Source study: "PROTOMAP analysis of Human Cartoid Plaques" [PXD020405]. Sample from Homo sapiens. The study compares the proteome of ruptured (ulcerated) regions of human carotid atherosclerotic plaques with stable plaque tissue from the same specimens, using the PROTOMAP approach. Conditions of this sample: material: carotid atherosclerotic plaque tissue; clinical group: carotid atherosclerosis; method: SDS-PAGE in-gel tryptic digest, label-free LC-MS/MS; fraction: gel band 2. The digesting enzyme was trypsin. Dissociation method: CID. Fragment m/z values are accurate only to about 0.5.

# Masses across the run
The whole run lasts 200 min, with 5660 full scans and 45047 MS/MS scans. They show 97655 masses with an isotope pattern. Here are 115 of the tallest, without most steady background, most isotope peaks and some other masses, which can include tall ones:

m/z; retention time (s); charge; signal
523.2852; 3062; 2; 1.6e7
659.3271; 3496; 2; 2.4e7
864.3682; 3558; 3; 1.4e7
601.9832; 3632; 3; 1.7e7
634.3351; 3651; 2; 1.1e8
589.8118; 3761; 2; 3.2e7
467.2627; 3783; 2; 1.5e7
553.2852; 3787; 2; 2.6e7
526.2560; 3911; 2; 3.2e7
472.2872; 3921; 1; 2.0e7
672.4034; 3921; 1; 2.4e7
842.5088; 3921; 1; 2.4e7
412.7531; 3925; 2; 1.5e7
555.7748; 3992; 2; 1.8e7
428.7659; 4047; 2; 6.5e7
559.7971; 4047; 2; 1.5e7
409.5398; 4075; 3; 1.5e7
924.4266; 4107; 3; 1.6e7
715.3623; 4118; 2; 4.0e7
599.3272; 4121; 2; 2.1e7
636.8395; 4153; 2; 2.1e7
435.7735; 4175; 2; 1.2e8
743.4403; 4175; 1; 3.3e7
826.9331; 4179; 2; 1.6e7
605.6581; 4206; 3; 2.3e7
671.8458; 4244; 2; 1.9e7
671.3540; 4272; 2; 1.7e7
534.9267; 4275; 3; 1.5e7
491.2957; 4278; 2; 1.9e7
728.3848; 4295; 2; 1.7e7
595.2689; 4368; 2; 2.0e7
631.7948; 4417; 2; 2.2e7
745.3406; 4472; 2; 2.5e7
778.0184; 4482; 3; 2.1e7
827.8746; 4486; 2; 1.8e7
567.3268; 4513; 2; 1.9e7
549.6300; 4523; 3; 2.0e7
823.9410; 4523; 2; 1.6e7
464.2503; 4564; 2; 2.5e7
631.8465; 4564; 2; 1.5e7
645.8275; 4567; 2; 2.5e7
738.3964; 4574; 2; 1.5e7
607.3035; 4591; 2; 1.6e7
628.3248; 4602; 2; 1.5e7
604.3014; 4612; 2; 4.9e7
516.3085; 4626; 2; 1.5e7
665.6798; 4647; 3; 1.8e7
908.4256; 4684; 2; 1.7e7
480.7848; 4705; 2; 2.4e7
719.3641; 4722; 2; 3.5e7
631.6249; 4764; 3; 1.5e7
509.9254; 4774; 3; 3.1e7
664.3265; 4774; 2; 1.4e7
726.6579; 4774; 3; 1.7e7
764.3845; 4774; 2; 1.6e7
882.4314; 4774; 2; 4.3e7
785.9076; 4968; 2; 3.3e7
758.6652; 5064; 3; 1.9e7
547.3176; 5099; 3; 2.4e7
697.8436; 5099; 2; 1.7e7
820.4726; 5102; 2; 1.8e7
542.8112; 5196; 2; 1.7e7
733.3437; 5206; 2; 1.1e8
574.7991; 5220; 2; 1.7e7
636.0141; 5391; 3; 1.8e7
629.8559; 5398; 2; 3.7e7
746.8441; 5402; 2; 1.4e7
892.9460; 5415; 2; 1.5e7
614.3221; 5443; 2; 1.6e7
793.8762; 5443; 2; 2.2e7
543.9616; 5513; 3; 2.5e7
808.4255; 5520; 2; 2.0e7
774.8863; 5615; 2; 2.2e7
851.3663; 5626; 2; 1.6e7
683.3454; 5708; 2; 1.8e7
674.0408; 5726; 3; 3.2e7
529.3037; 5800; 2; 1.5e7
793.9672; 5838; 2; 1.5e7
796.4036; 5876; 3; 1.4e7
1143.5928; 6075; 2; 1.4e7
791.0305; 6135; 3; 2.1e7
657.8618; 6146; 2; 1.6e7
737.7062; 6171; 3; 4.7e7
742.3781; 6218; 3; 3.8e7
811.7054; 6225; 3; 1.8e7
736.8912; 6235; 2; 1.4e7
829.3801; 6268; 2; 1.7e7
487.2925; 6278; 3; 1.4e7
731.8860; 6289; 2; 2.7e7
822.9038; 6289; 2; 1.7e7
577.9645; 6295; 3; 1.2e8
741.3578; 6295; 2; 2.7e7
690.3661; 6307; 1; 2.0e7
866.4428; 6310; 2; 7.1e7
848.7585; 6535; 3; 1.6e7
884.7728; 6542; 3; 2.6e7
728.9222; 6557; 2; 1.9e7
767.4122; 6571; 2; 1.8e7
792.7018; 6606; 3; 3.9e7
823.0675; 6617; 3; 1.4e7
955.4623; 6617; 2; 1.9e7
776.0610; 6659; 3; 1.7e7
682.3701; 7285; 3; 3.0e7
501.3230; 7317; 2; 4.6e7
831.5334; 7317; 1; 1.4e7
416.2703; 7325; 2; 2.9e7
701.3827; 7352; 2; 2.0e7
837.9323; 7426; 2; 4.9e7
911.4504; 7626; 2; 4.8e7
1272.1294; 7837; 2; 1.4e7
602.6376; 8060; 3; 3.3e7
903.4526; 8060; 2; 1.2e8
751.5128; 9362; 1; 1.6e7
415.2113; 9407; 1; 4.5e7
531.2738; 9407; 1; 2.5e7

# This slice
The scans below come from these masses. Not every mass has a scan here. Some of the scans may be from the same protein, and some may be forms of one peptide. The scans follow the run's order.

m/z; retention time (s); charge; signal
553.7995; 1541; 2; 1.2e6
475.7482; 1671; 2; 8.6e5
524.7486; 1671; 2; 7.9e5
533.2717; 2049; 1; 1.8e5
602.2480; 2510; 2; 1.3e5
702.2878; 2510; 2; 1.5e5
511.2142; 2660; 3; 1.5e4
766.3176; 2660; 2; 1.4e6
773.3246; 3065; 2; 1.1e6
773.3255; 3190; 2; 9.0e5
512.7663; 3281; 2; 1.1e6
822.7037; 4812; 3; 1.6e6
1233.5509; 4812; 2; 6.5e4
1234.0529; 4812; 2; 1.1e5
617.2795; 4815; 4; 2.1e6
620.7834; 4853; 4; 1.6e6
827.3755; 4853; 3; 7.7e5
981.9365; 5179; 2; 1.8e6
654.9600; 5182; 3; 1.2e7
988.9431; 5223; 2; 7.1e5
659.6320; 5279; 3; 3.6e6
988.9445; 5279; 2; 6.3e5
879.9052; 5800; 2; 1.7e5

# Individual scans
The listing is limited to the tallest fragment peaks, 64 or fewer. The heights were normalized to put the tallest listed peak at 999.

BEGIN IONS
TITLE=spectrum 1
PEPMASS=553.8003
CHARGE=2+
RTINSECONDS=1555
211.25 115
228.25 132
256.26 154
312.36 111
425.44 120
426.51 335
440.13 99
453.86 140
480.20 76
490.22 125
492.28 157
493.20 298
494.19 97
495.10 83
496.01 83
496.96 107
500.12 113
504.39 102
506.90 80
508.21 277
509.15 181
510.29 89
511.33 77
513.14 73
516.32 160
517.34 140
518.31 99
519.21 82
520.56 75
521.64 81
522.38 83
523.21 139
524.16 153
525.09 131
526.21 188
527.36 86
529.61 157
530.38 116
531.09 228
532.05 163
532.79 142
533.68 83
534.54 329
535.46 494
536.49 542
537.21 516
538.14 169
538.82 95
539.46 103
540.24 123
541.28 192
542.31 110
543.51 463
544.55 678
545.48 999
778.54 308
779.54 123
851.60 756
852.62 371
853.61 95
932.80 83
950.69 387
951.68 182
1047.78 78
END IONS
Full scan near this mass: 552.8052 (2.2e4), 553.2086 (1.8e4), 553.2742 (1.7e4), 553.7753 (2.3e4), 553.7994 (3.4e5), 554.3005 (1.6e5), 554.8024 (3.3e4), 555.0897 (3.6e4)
Suggested sequence: RVPPPC[Carbamidomethyl]APGR (confidence 0.90)
Protein: Latent-transforming growth factor beta-binding protein 4 (LTBP4, Q8N2S1)
Peak annotations: 228.25 a2 | 256.26 b2 | 312.36 y3-17 | 426.51 y8^2+ | 544.55 precursor-18^2+ | 778.54 b7 | 779.54 b7 13C | 851.60 y8 | 852.62 y8 13C | 932.80 b9 | 950.69 y9 | 951.68 y9 13C

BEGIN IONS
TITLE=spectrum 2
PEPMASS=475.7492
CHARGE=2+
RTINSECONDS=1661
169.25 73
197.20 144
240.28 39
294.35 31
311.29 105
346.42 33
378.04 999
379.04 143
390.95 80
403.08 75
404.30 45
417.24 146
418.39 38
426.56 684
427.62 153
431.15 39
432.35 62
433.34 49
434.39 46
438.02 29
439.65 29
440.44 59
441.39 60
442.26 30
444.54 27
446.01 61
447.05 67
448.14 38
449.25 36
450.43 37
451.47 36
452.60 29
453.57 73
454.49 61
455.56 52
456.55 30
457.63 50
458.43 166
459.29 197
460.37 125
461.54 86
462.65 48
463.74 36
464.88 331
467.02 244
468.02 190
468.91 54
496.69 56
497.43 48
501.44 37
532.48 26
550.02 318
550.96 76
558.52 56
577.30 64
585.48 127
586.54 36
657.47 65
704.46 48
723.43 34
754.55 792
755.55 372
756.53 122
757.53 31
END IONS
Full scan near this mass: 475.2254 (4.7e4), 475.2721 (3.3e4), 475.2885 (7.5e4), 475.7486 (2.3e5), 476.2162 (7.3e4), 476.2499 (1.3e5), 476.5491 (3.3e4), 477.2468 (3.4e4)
Suggested sequence: VPPPC[Carbamidomethyl]APGR (confidence 0.85); else another sequence or form (confidence 0.15)
Protein: Latent-transforming growth factor beta-binding protein 4 (LTBP4, Q8N2S1)
Peak annotations: 197.20 b2 | 378.04 y7^2+ | 390.95 b4 | 426.56 y8^2+ | 754.55 y7 | 755.55 y7 13C

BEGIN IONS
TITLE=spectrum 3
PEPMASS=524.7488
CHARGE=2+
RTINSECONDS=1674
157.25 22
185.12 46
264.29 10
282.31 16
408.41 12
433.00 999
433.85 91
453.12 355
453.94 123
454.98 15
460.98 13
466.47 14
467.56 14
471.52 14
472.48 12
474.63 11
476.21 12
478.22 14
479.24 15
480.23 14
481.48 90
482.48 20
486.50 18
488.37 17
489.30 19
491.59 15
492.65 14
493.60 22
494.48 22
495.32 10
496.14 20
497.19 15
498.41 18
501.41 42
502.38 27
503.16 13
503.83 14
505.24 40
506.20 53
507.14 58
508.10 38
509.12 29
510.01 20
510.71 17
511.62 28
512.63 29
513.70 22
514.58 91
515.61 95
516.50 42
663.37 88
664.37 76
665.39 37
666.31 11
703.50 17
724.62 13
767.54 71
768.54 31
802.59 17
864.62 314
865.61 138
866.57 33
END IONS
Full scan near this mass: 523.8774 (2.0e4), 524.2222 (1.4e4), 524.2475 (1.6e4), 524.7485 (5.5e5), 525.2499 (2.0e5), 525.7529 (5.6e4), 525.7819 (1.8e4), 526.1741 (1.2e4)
Suggested sequence: SPPPC[Propionamide]TYGR (confidence 0.30); else another sequence or form (confidence 0.70)
Protein: Latent-transforming growth factor beta-binding protein 4 (LTBP4, Q8N2S1), if the peptide is right
Peak annotations: 185.12 b2 | 433.00 y7^2+ | 481.48 y8^2+ | 515.61 precursor-18^2+ | 767.54 y6 | 768.54 y6 13C | 864.62 y7 | 865.61 y7 13C

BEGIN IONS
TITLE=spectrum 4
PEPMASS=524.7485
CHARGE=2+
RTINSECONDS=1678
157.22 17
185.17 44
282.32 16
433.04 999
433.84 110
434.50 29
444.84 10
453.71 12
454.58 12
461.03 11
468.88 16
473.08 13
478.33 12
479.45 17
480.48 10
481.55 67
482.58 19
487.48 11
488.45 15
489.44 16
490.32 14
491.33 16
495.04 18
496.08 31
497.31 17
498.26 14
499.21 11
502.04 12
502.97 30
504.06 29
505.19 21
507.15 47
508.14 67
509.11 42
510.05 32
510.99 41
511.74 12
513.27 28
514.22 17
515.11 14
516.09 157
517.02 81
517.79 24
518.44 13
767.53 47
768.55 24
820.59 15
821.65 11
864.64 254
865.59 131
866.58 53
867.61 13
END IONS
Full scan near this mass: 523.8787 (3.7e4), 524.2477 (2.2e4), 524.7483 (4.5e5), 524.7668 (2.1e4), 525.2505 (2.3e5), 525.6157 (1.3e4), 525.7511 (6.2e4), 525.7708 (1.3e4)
Suggested sequence: SPPPC[Propionamide]TYGR (confidence 0.35); else another sequence or form (confidence 0.65)
Protein: Latent-transforming growth factor beta-binding protein 4 (LTBP4, Q8N2S1), if the peptide is right
Peak annotations: 185.17 b2 | 433.04 y7^2+ | 481.55 y8^2+ | 516.09 precursor-18^2+ | 767.53 y6 | 768.55 y6 13C | 864.64 y7 | 865.59 y7 13C

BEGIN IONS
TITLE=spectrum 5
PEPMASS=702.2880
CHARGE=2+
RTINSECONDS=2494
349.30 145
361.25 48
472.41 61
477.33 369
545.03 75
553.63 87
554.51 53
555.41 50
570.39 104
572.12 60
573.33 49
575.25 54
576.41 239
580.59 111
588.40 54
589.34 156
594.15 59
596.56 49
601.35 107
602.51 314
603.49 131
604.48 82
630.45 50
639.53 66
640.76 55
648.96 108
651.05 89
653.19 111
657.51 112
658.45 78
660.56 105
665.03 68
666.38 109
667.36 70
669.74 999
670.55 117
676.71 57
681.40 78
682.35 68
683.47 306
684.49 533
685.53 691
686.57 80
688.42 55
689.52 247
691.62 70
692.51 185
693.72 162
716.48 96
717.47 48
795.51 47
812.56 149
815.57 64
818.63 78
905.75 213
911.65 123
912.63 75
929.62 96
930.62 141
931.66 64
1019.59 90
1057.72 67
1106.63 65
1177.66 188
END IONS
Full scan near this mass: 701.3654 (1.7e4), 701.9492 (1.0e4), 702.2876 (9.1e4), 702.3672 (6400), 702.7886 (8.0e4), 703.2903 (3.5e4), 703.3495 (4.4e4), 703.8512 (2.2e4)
Suggested sequence: AEC[Carbamidomethyl]LDVDEC[Carbamidomethyl]HR (confidence 0.99)
Protein: Latent-transforming growth factor beta-binding protein 4 (LTBP4, Q8N2S1)
Peak annotations: 361.25 b3 | 472.41 y3 | 589.34 b5 | 601.35 y4 | 602.51 y9^2+ | 688.42 b6 | 716.48 y5 | 717.47 y5 13C | 815.57 y6 | 930.62 y7 | 931.66 y7 13C

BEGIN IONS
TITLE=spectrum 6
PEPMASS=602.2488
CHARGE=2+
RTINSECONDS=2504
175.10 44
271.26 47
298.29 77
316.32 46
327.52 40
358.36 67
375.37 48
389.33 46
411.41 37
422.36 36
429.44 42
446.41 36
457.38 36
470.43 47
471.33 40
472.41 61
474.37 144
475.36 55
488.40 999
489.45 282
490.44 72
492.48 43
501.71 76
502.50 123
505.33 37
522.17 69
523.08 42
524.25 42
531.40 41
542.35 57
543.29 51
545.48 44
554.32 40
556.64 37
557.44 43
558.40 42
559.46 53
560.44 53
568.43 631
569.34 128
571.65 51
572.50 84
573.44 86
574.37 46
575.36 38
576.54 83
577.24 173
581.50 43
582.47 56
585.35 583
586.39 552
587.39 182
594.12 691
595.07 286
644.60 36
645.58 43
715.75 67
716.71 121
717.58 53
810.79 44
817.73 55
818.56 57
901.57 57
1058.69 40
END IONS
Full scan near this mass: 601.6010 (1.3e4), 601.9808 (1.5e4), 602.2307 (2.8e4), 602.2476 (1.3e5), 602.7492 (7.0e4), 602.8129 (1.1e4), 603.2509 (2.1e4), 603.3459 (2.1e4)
Relative to scan 5, this peptide measures about 200.08 Da lighter. The two peak together, so the shorter may have broken off the longer in the ion source. Recurring here: scan 5's y3 and y5. Moved by the same mass: scan 5's b5 to 389.33 (b3 here), b6 to 488.40 (b4 here).
Suggested sequence: C[Carbamidomethyl]LDVDEC[Carbamidomethyl]HR (confidence 0.80); else another sequence or form (confidence 0.20)
Protein: Latent-transforming growth factor beta-binding protein 4 (LTBP4, Q8N2S1), if the peptide is right
Peak annotations: 389.33 b3 | 470.43 b4-18 | 472.41 y3 | 488.40 b4 | 489.45 b4 13C | 585.35 b5-18 | 716.71 y5 | 717.58 y5 13C

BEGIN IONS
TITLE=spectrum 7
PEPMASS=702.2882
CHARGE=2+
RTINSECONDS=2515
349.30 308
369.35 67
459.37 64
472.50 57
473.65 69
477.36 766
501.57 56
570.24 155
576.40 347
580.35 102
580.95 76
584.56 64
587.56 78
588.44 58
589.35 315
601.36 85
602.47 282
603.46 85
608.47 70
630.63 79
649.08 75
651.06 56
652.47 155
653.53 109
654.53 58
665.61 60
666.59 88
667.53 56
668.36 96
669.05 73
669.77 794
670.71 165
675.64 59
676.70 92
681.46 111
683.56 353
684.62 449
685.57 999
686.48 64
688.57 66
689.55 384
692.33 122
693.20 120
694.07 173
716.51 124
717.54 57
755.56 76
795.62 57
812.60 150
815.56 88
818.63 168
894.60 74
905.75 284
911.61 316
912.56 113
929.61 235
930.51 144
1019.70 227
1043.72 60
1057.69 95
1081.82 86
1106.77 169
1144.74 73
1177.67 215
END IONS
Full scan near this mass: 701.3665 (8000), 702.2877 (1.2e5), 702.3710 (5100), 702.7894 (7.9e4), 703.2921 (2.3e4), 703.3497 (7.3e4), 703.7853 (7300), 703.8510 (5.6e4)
The same precursor as scan 5 and at about the same time. Recurring here: that scan's b5, b6, y3, y4, y5, y6 and y9^2+.
Suggested sequence: AEC[Carbamidomethyl]LDVDEC[Carbamidomethyl]HR (confidence 0.99)
Protein: Latent-transforming growth factor beta-binding protein 4 (LTBP4, Q8N2S1)
Peak annotations: 472.50 y3 | 589.35 b5 | 601.36 y4 | 602.47 y9^2+ | 688.57 b6 | 716.51 y5 | 717.54 y5 13C | 815.56 y6 | 1043.72 y8

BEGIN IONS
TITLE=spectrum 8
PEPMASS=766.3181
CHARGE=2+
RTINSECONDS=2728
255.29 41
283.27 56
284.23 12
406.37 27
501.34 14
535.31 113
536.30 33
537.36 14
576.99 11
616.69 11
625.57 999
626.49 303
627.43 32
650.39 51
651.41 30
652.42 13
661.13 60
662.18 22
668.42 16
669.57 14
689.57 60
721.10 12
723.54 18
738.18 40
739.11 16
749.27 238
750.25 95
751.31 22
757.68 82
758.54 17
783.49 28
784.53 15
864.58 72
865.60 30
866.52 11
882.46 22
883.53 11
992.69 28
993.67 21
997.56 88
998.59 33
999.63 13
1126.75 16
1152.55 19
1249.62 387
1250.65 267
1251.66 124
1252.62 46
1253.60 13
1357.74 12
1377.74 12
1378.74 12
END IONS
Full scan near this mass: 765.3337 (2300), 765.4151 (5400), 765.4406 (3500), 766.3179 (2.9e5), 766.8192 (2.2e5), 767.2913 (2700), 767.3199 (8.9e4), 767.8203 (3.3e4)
Suggested sequence: GPGAPC[Carbamidomethyl]QDVDEC[Carbamidomethyl]AR (confidence 0.99)
Protein: Latent-transforming growth factor beta-binding protein 4 (LTBP4, Q8N2S1)
Peak annotations: 255.29 a4 | 283.27 b4 | 406.37 y3 | 535.31 y4 | 536.30 y4 13C | 625.57 y10^2+ | 661.13 y11^2+ | 668.42 b7 | 689.57 y12^2+ | 738.18 y13^2+ | 749.27 y6 | 750.25 y6 13C | 757.68 precursor-18^2+ | 783.49 b8 | 784.53 b8 13C | 882.46 b9 | 883.53 b9 13C | 992.69 y8 | 993.67 y8 13C | 997.56 b10 | 998.59 b10 13C | 1249.62 y10 | 1250.65 y10 13C

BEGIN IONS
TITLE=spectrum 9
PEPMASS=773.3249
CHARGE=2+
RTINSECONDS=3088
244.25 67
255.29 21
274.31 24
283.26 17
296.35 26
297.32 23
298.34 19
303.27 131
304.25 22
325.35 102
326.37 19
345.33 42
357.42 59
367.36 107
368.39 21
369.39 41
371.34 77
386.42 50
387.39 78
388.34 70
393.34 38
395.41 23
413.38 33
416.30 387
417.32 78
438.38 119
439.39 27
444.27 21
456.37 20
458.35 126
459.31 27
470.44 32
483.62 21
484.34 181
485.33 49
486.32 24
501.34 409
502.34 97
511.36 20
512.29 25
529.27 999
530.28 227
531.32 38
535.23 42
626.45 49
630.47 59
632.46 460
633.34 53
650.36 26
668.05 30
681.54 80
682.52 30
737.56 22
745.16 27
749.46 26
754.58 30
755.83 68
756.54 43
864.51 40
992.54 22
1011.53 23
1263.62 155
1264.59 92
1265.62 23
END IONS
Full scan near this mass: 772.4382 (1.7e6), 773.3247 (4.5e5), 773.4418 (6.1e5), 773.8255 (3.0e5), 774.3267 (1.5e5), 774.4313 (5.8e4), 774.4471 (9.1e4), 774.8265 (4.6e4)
Suggested sequence: GPGAPC[Propionamide]QDVDEC[Carbamidomethyl]AR (confidence 0.40); else another sequence or form (confidence 0.60)
Protein: Latent-transforming growth factor beta-binding protein 4 (LTBP4, Q8N2S1), if the peptide is right
Peak annotations: 255.29 a4 | 283.26 b4 | 535.23 y4 | 632.46 y10^2+ | 650.36 y5 | 749.46 y6 | 992.54 y8 | 1011.53 b10 | 1263.62 y10 | 1264.59 y10 13C

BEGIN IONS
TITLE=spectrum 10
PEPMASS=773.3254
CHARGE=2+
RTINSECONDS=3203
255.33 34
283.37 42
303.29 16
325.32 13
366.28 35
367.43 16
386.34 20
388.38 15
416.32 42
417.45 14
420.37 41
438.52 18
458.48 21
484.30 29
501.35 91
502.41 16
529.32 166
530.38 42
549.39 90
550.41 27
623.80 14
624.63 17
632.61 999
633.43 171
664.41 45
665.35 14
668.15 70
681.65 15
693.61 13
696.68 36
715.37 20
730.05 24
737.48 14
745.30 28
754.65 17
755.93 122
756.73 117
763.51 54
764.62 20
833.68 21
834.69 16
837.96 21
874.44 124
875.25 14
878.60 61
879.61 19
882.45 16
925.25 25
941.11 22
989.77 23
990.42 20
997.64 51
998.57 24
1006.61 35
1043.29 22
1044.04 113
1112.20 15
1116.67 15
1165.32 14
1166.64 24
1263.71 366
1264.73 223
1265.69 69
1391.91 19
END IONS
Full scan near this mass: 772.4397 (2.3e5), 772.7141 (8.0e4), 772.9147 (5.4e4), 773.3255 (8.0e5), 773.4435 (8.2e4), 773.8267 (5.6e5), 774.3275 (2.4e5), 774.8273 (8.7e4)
Against scan 8, the neutral mass is about 14.01 Da heavier. Shared peaks include scan 8's b4 and b10. Shifted by that mass: scan 8's y3 to 420.37, y4 to 549.39, y6 to 763.51, y8 to 1006.61, y10 to 1263.71.
Suggested sequence: GPGAPC[Carbamidomethyl]QDVDEC[Propionamide]AR (confidence 0.70); else another sequence or form (confidence 0.30)
Protein: Latent-transforming growth factor beta-binding protein 4 (LTBP4, Q8N2S1), if the peptide is right
Peak annotations: 255.33 a4 | 283.37 b4 | 420.37 y3 | 549.39 y4 | 550.41 y4 13C | 632.61 y10^2+ | 664.41 y5 | 665.35 y5 13C | 668.15 y11^2+ | 696.68 y12^2+ | 763.51 y6 | 878.60 y7 | 879.61 y7 13C | 997.64 b10 | 998.57 b10 13C | 1006.61 y8 | 1166.64 y9 | 1263.71 y10 | 1264.73 y10 13C

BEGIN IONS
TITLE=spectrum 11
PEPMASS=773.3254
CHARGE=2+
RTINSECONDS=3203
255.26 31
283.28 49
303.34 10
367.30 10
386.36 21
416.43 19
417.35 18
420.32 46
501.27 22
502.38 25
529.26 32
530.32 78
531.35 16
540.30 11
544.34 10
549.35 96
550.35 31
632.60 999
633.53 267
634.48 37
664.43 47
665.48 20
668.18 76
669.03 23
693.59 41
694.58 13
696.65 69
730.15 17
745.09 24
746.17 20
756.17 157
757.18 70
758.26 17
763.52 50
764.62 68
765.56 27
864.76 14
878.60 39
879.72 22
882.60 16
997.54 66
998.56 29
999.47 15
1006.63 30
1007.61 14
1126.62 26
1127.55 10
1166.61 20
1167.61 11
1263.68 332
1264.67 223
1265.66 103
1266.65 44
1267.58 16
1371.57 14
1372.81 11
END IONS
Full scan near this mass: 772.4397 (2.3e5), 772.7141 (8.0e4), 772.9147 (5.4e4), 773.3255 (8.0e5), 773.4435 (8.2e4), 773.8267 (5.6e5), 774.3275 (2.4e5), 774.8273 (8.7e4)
Against scan 8, this peptide measures about 14.01 Da heavier. Shared peaks include scan 8's b4 and b10. Shifted by that mass: that scan's y3 to 420.32, y4 to 549.35, y6 to 763.52, y8 to 1006.63, y10 to 1263.68.
Suggested sequence: GPGAPC[Carbamidomethyl]QDVDEC[Propionamide]AR (confidence 0.75); else another sequence or form (confidence 0.25)
Protein: Latent-transforming growth factor beta-binding protein 4 (LTBP4, Q8N2S1), if the peptide is right
Peak annotations: 255.26 a4 | 283.28 b4 | 420.32 y3 | 549.35 y4 | 550.35 y4 13C | 632.60 y10^2+ | 664.43 y5 | 665.48 y5 13C | 696.65 y12^2+ | 745.09 y13^2+ | 763.52 y6 | 764.62 precursor-18^2+ | 878.60 y7 | 879.72 y7 13C | 997.54 b10 | 998.56 b10 13C | 1006.63 y8 | 1007.61 y8 13C | 1126.62 b11 | 1127.55 b11 13C | 1166.61 y9 | 1167.61 y9 13C | 1263.68 y10 | 1264.67 y10 13C

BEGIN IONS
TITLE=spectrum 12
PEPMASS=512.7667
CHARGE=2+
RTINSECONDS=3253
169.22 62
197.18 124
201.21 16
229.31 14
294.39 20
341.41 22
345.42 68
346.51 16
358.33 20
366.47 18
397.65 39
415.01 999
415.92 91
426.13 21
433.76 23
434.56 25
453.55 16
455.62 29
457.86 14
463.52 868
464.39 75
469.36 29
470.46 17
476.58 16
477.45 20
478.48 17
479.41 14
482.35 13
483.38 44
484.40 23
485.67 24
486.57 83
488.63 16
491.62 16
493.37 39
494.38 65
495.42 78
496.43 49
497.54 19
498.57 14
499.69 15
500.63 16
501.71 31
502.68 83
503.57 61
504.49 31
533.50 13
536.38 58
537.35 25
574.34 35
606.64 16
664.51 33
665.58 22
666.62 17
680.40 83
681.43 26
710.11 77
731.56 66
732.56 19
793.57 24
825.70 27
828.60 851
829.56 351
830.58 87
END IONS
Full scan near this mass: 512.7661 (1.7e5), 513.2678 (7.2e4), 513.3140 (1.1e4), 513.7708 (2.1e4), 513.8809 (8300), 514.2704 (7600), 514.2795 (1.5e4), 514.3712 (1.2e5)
Suggested sequence: none found

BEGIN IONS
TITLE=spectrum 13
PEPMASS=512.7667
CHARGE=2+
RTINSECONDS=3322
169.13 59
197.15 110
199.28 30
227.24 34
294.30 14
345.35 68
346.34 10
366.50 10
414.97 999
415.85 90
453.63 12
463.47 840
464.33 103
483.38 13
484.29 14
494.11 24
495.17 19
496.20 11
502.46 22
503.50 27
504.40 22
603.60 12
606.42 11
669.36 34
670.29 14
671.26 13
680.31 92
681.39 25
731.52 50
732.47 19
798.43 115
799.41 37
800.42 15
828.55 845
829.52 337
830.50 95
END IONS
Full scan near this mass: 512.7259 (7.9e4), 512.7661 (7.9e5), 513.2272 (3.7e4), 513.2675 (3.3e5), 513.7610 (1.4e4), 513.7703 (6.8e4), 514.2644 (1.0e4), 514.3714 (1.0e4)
Suggested sequence: no reliable match

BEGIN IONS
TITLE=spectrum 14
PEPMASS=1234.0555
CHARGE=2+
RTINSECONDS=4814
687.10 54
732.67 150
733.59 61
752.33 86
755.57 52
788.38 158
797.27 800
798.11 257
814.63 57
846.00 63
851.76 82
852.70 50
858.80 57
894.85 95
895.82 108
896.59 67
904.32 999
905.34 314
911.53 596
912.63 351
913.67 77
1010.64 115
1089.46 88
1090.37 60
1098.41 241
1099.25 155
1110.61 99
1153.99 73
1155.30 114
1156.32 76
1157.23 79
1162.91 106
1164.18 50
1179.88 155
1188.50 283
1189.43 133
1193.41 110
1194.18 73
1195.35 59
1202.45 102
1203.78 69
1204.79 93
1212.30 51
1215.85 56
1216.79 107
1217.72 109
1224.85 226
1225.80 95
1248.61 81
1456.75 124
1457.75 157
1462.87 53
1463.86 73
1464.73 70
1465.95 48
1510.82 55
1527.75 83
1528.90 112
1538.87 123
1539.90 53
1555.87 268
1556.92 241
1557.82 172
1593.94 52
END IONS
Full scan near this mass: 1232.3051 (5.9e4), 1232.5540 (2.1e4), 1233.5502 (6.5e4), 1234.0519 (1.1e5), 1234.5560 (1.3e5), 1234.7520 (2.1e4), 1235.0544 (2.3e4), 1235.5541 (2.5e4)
Suggested sequence: AAEC[Carbamidomethyl]LDVDEC[Carbamidomethyl]HRVPPPC[Carbamidomethyl]DLGR as its M+1 isotope (confidence 0.90)
Protein: Latent-transforming growth factor beta-binding protein 4 (LTBP4, Q8N2S1)
Peak annotations: 732.67 y12^2+ | 797.27 y13^2+ | 814.63 y7 | 904.32 y15^2+ | 911.53 y8 | 912.63 y8 13C | 1010.64 y9 | 1098.41 y18^2+ | 1162.91 y19^2+ | 1224.85 precursor-18^2+ | 1456.75 b12 | 1463.86 y12 | 1464.73 y12 13C | 1538.87 b13-17 | 1539.90 b13-17 13C | 1555.87 b13 | 1556.92 b13 13C

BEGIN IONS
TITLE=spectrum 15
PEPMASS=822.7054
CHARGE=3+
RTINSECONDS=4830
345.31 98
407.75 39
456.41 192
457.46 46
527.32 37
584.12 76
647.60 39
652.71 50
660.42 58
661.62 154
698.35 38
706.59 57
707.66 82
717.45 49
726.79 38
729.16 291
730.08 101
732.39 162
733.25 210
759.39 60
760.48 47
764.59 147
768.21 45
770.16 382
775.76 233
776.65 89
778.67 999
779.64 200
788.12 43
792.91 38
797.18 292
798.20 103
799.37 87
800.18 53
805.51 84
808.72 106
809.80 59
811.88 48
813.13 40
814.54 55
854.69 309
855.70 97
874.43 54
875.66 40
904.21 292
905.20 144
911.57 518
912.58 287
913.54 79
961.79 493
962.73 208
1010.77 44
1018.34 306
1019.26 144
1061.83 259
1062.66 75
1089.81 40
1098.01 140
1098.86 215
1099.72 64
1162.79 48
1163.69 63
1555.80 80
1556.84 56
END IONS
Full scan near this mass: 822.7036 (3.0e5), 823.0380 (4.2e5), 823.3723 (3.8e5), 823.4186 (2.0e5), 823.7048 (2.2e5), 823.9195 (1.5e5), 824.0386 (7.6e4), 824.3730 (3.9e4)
Suggested sequence: AAEC[Carbamidomethyl]LDVDEC[Carbamidomethyl]HRVPPPC[Carbamidomethyl]DLGR (confidence 0.99)
Protein: Latent-transforming growth factor beta-binding protein 4 (LTBP4, Q8N2S1)
Peak annotations: 345.31 y3 | 407.75 y7^2+ | 456.41 y8^2+ | 527.32 b5-18 | 660.42 b6 | 717.45 y6 | 729.16 b12^2+ | 732.39 y12^2+ or y18^3+ | 759.39 b7 | 775.76 y19^3+ | 778.67 b13^2+ | 797.18 y13^2+ | 814.54 y7 | 854.69 y14^2+ | 874.43 b8 | 904.21 y15^2+ | 911.57 y8 | 912.58 y8 13C | 961.79 y16^2+ | 1018.34 y17^2+ | 1061.83 b18^2+ | 1098.01 y18^2+ | 1162.79 y19^2+ | 1555.80 b13 | 1556.84 b13 13C

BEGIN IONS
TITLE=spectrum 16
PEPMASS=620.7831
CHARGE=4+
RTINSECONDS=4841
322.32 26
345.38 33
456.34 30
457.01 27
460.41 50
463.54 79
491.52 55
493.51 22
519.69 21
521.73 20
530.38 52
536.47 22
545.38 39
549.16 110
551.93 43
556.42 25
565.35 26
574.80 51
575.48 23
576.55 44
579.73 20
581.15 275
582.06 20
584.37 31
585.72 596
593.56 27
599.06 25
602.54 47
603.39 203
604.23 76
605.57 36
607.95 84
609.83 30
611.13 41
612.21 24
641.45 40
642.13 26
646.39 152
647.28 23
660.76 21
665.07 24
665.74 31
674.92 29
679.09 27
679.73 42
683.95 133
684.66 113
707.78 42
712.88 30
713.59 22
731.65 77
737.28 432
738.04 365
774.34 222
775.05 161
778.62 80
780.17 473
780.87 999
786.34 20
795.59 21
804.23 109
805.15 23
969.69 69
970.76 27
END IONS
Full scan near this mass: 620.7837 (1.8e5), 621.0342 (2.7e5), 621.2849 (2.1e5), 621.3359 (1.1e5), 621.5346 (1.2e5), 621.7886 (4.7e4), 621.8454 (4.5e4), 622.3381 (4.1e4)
Suggested sequence: AAEC[Carbamidomethyl]LDVDEC[Carbamidomethyl]HRVPPPC[Propionamide]DLGR (confidence 0.45); else another sequence or form (confidence 0.55)
Protein: Latent-transforming growth factor beta-binding protein 4 (LTBP4, Q8N2S1), if the peptide is right
Peak annotations: 545.38 b5 | 607.95 y15^3+ | 646.39 y16^3+ | 683.95 y17^3+ | 737.28 y18^3+ | 780.17 y19^3+ | 804.23 y13^2+

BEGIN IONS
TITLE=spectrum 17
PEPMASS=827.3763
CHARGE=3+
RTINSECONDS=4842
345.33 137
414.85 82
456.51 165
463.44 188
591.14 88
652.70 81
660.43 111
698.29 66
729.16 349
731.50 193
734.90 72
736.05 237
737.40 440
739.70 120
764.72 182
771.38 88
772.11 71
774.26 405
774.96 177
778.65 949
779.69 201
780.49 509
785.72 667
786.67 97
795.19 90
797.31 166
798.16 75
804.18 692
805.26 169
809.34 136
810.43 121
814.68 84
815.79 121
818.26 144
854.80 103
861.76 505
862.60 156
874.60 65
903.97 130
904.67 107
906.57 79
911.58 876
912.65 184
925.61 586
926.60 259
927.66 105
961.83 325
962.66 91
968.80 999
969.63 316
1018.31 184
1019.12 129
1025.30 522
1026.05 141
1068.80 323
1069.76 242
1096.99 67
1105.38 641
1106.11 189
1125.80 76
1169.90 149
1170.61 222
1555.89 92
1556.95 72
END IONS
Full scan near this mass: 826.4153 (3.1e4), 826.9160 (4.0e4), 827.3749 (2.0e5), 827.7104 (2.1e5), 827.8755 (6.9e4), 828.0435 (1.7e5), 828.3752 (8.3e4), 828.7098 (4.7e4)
Suggested sequence: no reliable match

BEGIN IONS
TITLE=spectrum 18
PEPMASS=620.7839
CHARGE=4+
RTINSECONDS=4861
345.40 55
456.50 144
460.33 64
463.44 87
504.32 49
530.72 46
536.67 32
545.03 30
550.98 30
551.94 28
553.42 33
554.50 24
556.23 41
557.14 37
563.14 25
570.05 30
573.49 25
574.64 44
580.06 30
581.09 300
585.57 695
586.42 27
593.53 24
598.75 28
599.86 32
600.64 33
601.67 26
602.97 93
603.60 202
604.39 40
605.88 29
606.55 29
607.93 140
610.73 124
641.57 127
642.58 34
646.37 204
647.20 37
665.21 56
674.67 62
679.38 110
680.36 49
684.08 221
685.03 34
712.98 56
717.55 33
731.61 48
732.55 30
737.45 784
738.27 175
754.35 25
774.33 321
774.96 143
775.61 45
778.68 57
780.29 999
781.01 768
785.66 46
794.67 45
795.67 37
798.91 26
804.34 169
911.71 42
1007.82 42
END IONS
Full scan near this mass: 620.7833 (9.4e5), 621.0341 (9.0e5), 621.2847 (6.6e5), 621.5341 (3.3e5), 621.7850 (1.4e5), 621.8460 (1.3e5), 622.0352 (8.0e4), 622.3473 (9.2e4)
Suggested sequence: AAEC[Carbamidomethyl]LDVDEC[Carbamidomethyl]HRVPPPC[Propionamide]DLGR (confidence 0.45); else another sequence or form (confidence 0.55)
Protein: Latent-transforming growth factor beta-binding protein 4 (LTBP4, Q8N2S1), if the peptide is right
Peak annotations: 460.33 y4 | 463.44 y8^2+ | 607.93 y15^3+ | 646.37 y16^3+ | 684.08 y17^3+ | 737.45 y18^3+ | 780.29 y19^3+ | 804.34 y13^2+

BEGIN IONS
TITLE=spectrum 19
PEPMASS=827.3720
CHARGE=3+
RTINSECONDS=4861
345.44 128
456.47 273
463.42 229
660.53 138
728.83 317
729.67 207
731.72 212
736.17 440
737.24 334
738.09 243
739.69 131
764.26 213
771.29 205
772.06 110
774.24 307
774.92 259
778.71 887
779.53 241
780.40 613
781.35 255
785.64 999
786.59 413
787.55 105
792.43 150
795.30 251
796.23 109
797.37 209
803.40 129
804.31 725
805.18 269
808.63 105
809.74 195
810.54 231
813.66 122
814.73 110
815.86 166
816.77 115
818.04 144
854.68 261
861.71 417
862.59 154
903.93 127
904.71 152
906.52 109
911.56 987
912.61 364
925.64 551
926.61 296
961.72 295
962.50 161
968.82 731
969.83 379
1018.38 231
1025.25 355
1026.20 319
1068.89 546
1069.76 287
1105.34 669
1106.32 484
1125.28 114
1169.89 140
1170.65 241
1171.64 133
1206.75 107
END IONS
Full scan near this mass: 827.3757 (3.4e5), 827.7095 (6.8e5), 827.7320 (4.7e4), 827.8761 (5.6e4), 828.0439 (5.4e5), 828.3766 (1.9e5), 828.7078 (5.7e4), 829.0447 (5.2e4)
Suggested sequence: unidentified

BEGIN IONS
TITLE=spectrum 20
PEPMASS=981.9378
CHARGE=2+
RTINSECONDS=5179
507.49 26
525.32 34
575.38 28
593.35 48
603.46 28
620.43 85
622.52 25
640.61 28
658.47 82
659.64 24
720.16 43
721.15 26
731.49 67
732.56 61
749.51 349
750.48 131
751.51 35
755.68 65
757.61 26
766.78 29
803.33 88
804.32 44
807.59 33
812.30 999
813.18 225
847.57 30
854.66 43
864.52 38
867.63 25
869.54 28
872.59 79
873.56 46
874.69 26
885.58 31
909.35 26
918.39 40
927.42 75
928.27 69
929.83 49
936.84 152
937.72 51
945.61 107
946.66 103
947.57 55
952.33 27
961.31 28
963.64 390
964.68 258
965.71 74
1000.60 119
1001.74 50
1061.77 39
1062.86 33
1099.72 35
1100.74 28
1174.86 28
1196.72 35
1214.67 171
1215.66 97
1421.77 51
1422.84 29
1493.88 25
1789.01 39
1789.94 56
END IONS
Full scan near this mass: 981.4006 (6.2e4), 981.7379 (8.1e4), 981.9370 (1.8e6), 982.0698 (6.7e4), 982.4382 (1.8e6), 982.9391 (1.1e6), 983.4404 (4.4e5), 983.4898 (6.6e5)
Suggested sequence: AGPDLASC[Carbamidomethyl]LDVDEC[Carbamidomethyl]RER (confidence 0.99)
Protein: Latent-transforming growth factor beta-binding protein 4 (LTBP4, Q8N2S1)
Peak annotations: 507.49 b6-18 | 525.32 b6 | 603.46 y4-17 | 620.43 y4 | 731.49 y5-18 | 749.51 y5 | 750.48 y5 13C | 812.30 y13^2+ | 864.52 y6 | 867.63 b9-18 | 869.54 y14^2+ | 885.58 b9 | 945.61 y7-18 | 963.64 y7 | 964.68 y7 13C | 1000.60 b10 | 1001.74 b10 13C | 1099.72 b11 | 1100.74 b11 13C | 1196.72 b12-18 | 1214.67 b12 | 1215.66 b12 13C | 1421.77 y11-17 | 1422.84 y11-17 13C | 1789.01 b16

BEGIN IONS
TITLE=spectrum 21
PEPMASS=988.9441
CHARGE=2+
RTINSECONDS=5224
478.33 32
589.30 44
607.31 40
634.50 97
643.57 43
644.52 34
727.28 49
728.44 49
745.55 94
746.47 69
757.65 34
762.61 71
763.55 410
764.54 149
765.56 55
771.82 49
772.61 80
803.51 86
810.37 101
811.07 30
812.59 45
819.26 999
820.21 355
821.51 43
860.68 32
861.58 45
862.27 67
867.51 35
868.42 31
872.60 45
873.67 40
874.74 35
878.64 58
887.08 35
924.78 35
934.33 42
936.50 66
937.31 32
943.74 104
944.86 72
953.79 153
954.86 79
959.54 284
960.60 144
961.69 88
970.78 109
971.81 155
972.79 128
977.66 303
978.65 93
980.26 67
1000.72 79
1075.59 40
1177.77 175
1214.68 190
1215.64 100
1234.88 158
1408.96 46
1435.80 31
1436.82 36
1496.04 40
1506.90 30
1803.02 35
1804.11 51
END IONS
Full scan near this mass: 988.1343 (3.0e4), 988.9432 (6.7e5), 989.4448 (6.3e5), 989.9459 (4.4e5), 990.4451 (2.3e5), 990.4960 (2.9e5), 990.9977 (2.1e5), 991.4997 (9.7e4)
Suggested sequence: AGPDLASC[Carbamidomethyl]LDVDEC[Carbamidomethyl]RE[Methyl]R (confidence 0.35); else AGPDLASC[Carbamidomethyl]LDVDEC[Carbamidomethyl]R[Methyl]ER (confidence 0.30); else AGPDLASC[Carbamidomethyl]LDVDE[Methyl]C[Carbamidomethyl]RER (confidence 0.25)
Protein: Latent-transforming growth factor beta-binding protein 4 (LTBP4, Q8N2S1)
Peak annotations for the first candidate: 634.50 y4 | 745.55 y5-18 | 762.61 y12^2+ | 763.55 y5 | 764.54 y5 13C | 772.61 b8 | 819.26 y13^2+ | 861.58 y6-17 | 878.64 y6 | 953.79 y16^2+ | 959.54 y7-18 | 977.66 y7 | 978.65 y7 13C | 980.26 precursor-18^2+ | 1000.72 b10 | 1075.59 y8-17 | 1214.68 b12 | 1215.64 b12 13C | 1435.80 y11-17 | 1506.90 y12-17 | 1803.02 b16

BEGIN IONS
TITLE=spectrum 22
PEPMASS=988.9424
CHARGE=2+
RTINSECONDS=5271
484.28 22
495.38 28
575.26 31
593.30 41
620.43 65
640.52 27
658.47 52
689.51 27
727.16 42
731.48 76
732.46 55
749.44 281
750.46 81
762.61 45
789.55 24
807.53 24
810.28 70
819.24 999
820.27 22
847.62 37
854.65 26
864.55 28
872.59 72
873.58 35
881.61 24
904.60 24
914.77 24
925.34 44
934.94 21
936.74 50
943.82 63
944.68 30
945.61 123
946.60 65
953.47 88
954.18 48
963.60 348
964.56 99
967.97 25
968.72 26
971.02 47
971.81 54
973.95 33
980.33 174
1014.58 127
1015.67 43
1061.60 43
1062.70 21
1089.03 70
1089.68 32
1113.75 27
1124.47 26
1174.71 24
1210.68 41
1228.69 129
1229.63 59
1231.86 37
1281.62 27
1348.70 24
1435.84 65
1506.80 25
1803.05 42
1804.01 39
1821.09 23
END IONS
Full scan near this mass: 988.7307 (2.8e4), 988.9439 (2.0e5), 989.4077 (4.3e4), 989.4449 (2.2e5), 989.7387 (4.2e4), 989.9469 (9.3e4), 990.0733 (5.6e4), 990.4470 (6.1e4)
Relative to scan 20, this peptide measures about 14.01 Da heavier. The peaks in common include that scan's y4, y5, y6 and y7. Moved by the same mass, divided by the ion's charge: that scan's b10 to 1014.58, b11 to 1113.75, b12 to 1228.69, y13^2+ to 819.24.
Suggested sequence: AGPDLASC[Propionamide]LDVDEC[Carbamidomethyl]RER (confidence 0.70); else another sequence or form (confidence 0.30)
Protein: Latent-transforming growth factor beta-binding protein 4 (LTBP4, Q8N2S1), if the peptide is right
Peak annotations: 620.43 y4 | 731.48 y5-18 | 749.44 y5 | 750.46 y5 13C | 762.61 y12^2+ | 819.24 y13^2+ | 864.55 y6 | 881.61 b9-18 | 945.61 y7-18 | 953.47 y16^2+ | 963.60 y7 | 964.56 y7 13C | 980.33 precursor-18^2+ | 1014.58 b10 | 1015.67 b10 13C | 1061.60 y8-17 | 1062.70 y8-17 13C | 1113.75 b11 | 1174.71 y9-17 | 1210.68 b12-18 | 1228.69 b12 | 1229.63 b12 13C | 1348.70 y10-17 | 1506.80 y12-17

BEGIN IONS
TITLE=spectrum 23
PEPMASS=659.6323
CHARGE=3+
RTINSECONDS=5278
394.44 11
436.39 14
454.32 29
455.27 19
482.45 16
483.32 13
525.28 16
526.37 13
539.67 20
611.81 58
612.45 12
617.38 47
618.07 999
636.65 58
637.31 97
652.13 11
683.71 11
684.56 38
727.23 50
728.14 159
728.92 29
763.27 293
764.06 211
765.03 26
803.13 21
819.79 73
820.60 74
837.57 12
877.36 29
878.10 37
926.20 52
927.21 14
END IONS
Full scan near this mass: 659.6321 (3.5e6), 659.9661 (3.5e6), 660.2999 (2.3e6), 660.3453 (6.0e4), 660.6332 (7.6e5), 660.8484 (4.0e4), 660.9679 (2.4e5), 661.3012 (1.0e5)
Suggested sequence: AGPDLASC[Propionamide]LDVDEC[Carbamidomethyl]RER (confidence 0.40); else another sequence or form (confidence 0.60)
Protein: Latent-transforming growth factor beta-binding protein 4 (LTBP4, Q8N2S1), if the peptide is right
Peak annotations: 454.32 b5 | 539.67 y8^2+

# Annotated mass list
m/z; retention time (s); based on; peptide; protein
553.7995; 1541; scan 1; RVPPPC[Carbamidomethyl]APGR; LTBP4
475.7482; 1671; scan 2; VPPPC[Carbamidomethyl]APGR; LTBP4
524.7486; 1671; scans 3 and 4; SPPPC[Propionamide]TYGR (only a guess); LTBP4, if the peptide is right
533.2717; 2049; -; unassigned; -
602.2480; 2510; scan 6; C[Carbamidomethyl]LDVDEC[Carbamidomethyl]HR (uncertain); LTBP4, if the peptide is right
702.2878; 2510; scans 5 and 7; AEC[Carbamidomethyl]LDVDEC[Carbamidomethyl]HR; LTBP4
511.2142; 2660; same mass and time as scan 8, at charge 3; GPGAPC[Carbamidomethyl]QDVDEC[Carbamidomethyl]AR; LTBP4
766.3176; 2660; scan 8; GPGAPC[Carbamidomethyl]QDVDEC[Carbamidomethyl]AR; LTBP4
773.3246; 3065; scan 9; GPGAPC[Propionamide]QDVDEC[Carbamidomethyl]AR (only a guess); LTBP4, if the peptide is right
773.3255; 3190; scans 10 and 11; GPGAPC[Carbamidomethyl]QDVDEC[Propionamide]AR (uncertain); LTBP4, if the peptide is right
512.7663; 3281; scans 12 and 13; unassigned; -
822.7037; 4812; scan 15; AAEC[Carbamidomethyl]LDVDEC[Carbamidomethyl]HRVPPPC[Carbamidomethyl]DLGR; LTBP4
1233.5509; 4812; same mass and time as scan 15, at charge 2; AAEC[Carbamidomethyl]LDVDEC[Carbamidomethyl]HRVPPPC[Carbamidomethyl]DLGR; LTBP4
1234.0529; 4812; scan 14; AAEC[Carbamidomethyl]LDVDEC[Carbamidomethyl]HRVPPPC[Carbamidomethyl]DLGR as its M+1 isotope; LTBP4
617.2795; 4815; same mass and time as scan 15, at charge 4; AAEC[Carbamidomethyl]LDVDEC[Carbamidomethyl]HRVPPPC[Carbamidomethyl]DLGR; LTBP4
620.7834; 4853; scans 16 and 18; AAEC[Carbamidomethyl]LDVDEC[Carbamidomethyl]HRVPPPC[Propionamide]DLGR (only a guess); LTBP4, if the peptide is right
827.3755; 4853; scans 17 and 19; unassigned; -
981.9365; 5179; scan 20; AGPDLASC[Carbamidomethyl]LDVDEC[Carbamidomethyl]RER; LTBP4
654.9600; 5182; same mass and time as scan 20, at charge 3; AGPDLASC[Carbamidomethyl]LDVDEC[Carbamidomethyl]RER; LTBP4
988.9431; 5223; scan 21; AGPDLASC[Carbamidomethyl]LDVDEC[Carbamidomethyl]RE[Methyl]R (site uncertain); LTBP4
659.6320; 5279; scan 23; AGPDLASC[Propionamide]LDVDEC[Carbamidomethyl]RER (only a guess); LTBP4, if the peptide is right
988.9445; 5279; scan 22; AGPDLASC[Propionamide]LDVDEC[Carbamidomethyl]RER (uncertain); LTBP4, if the peptide is right
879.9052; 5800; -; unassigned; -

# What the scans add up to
- Scans 1, 2, 5, 7, 8, 14, 15, 20 and 21: 6 peptides of Latent-transforming growth factor beta-binding protein 4 (LTBP4, Q8N2S1). These scans cover residues 593-602, 624-644, 745-758 and 952-968 of its 1624 residues. Scans 3, 4, 6, 9, 10, 11, 16, 18, 22 and 23 may belong here too.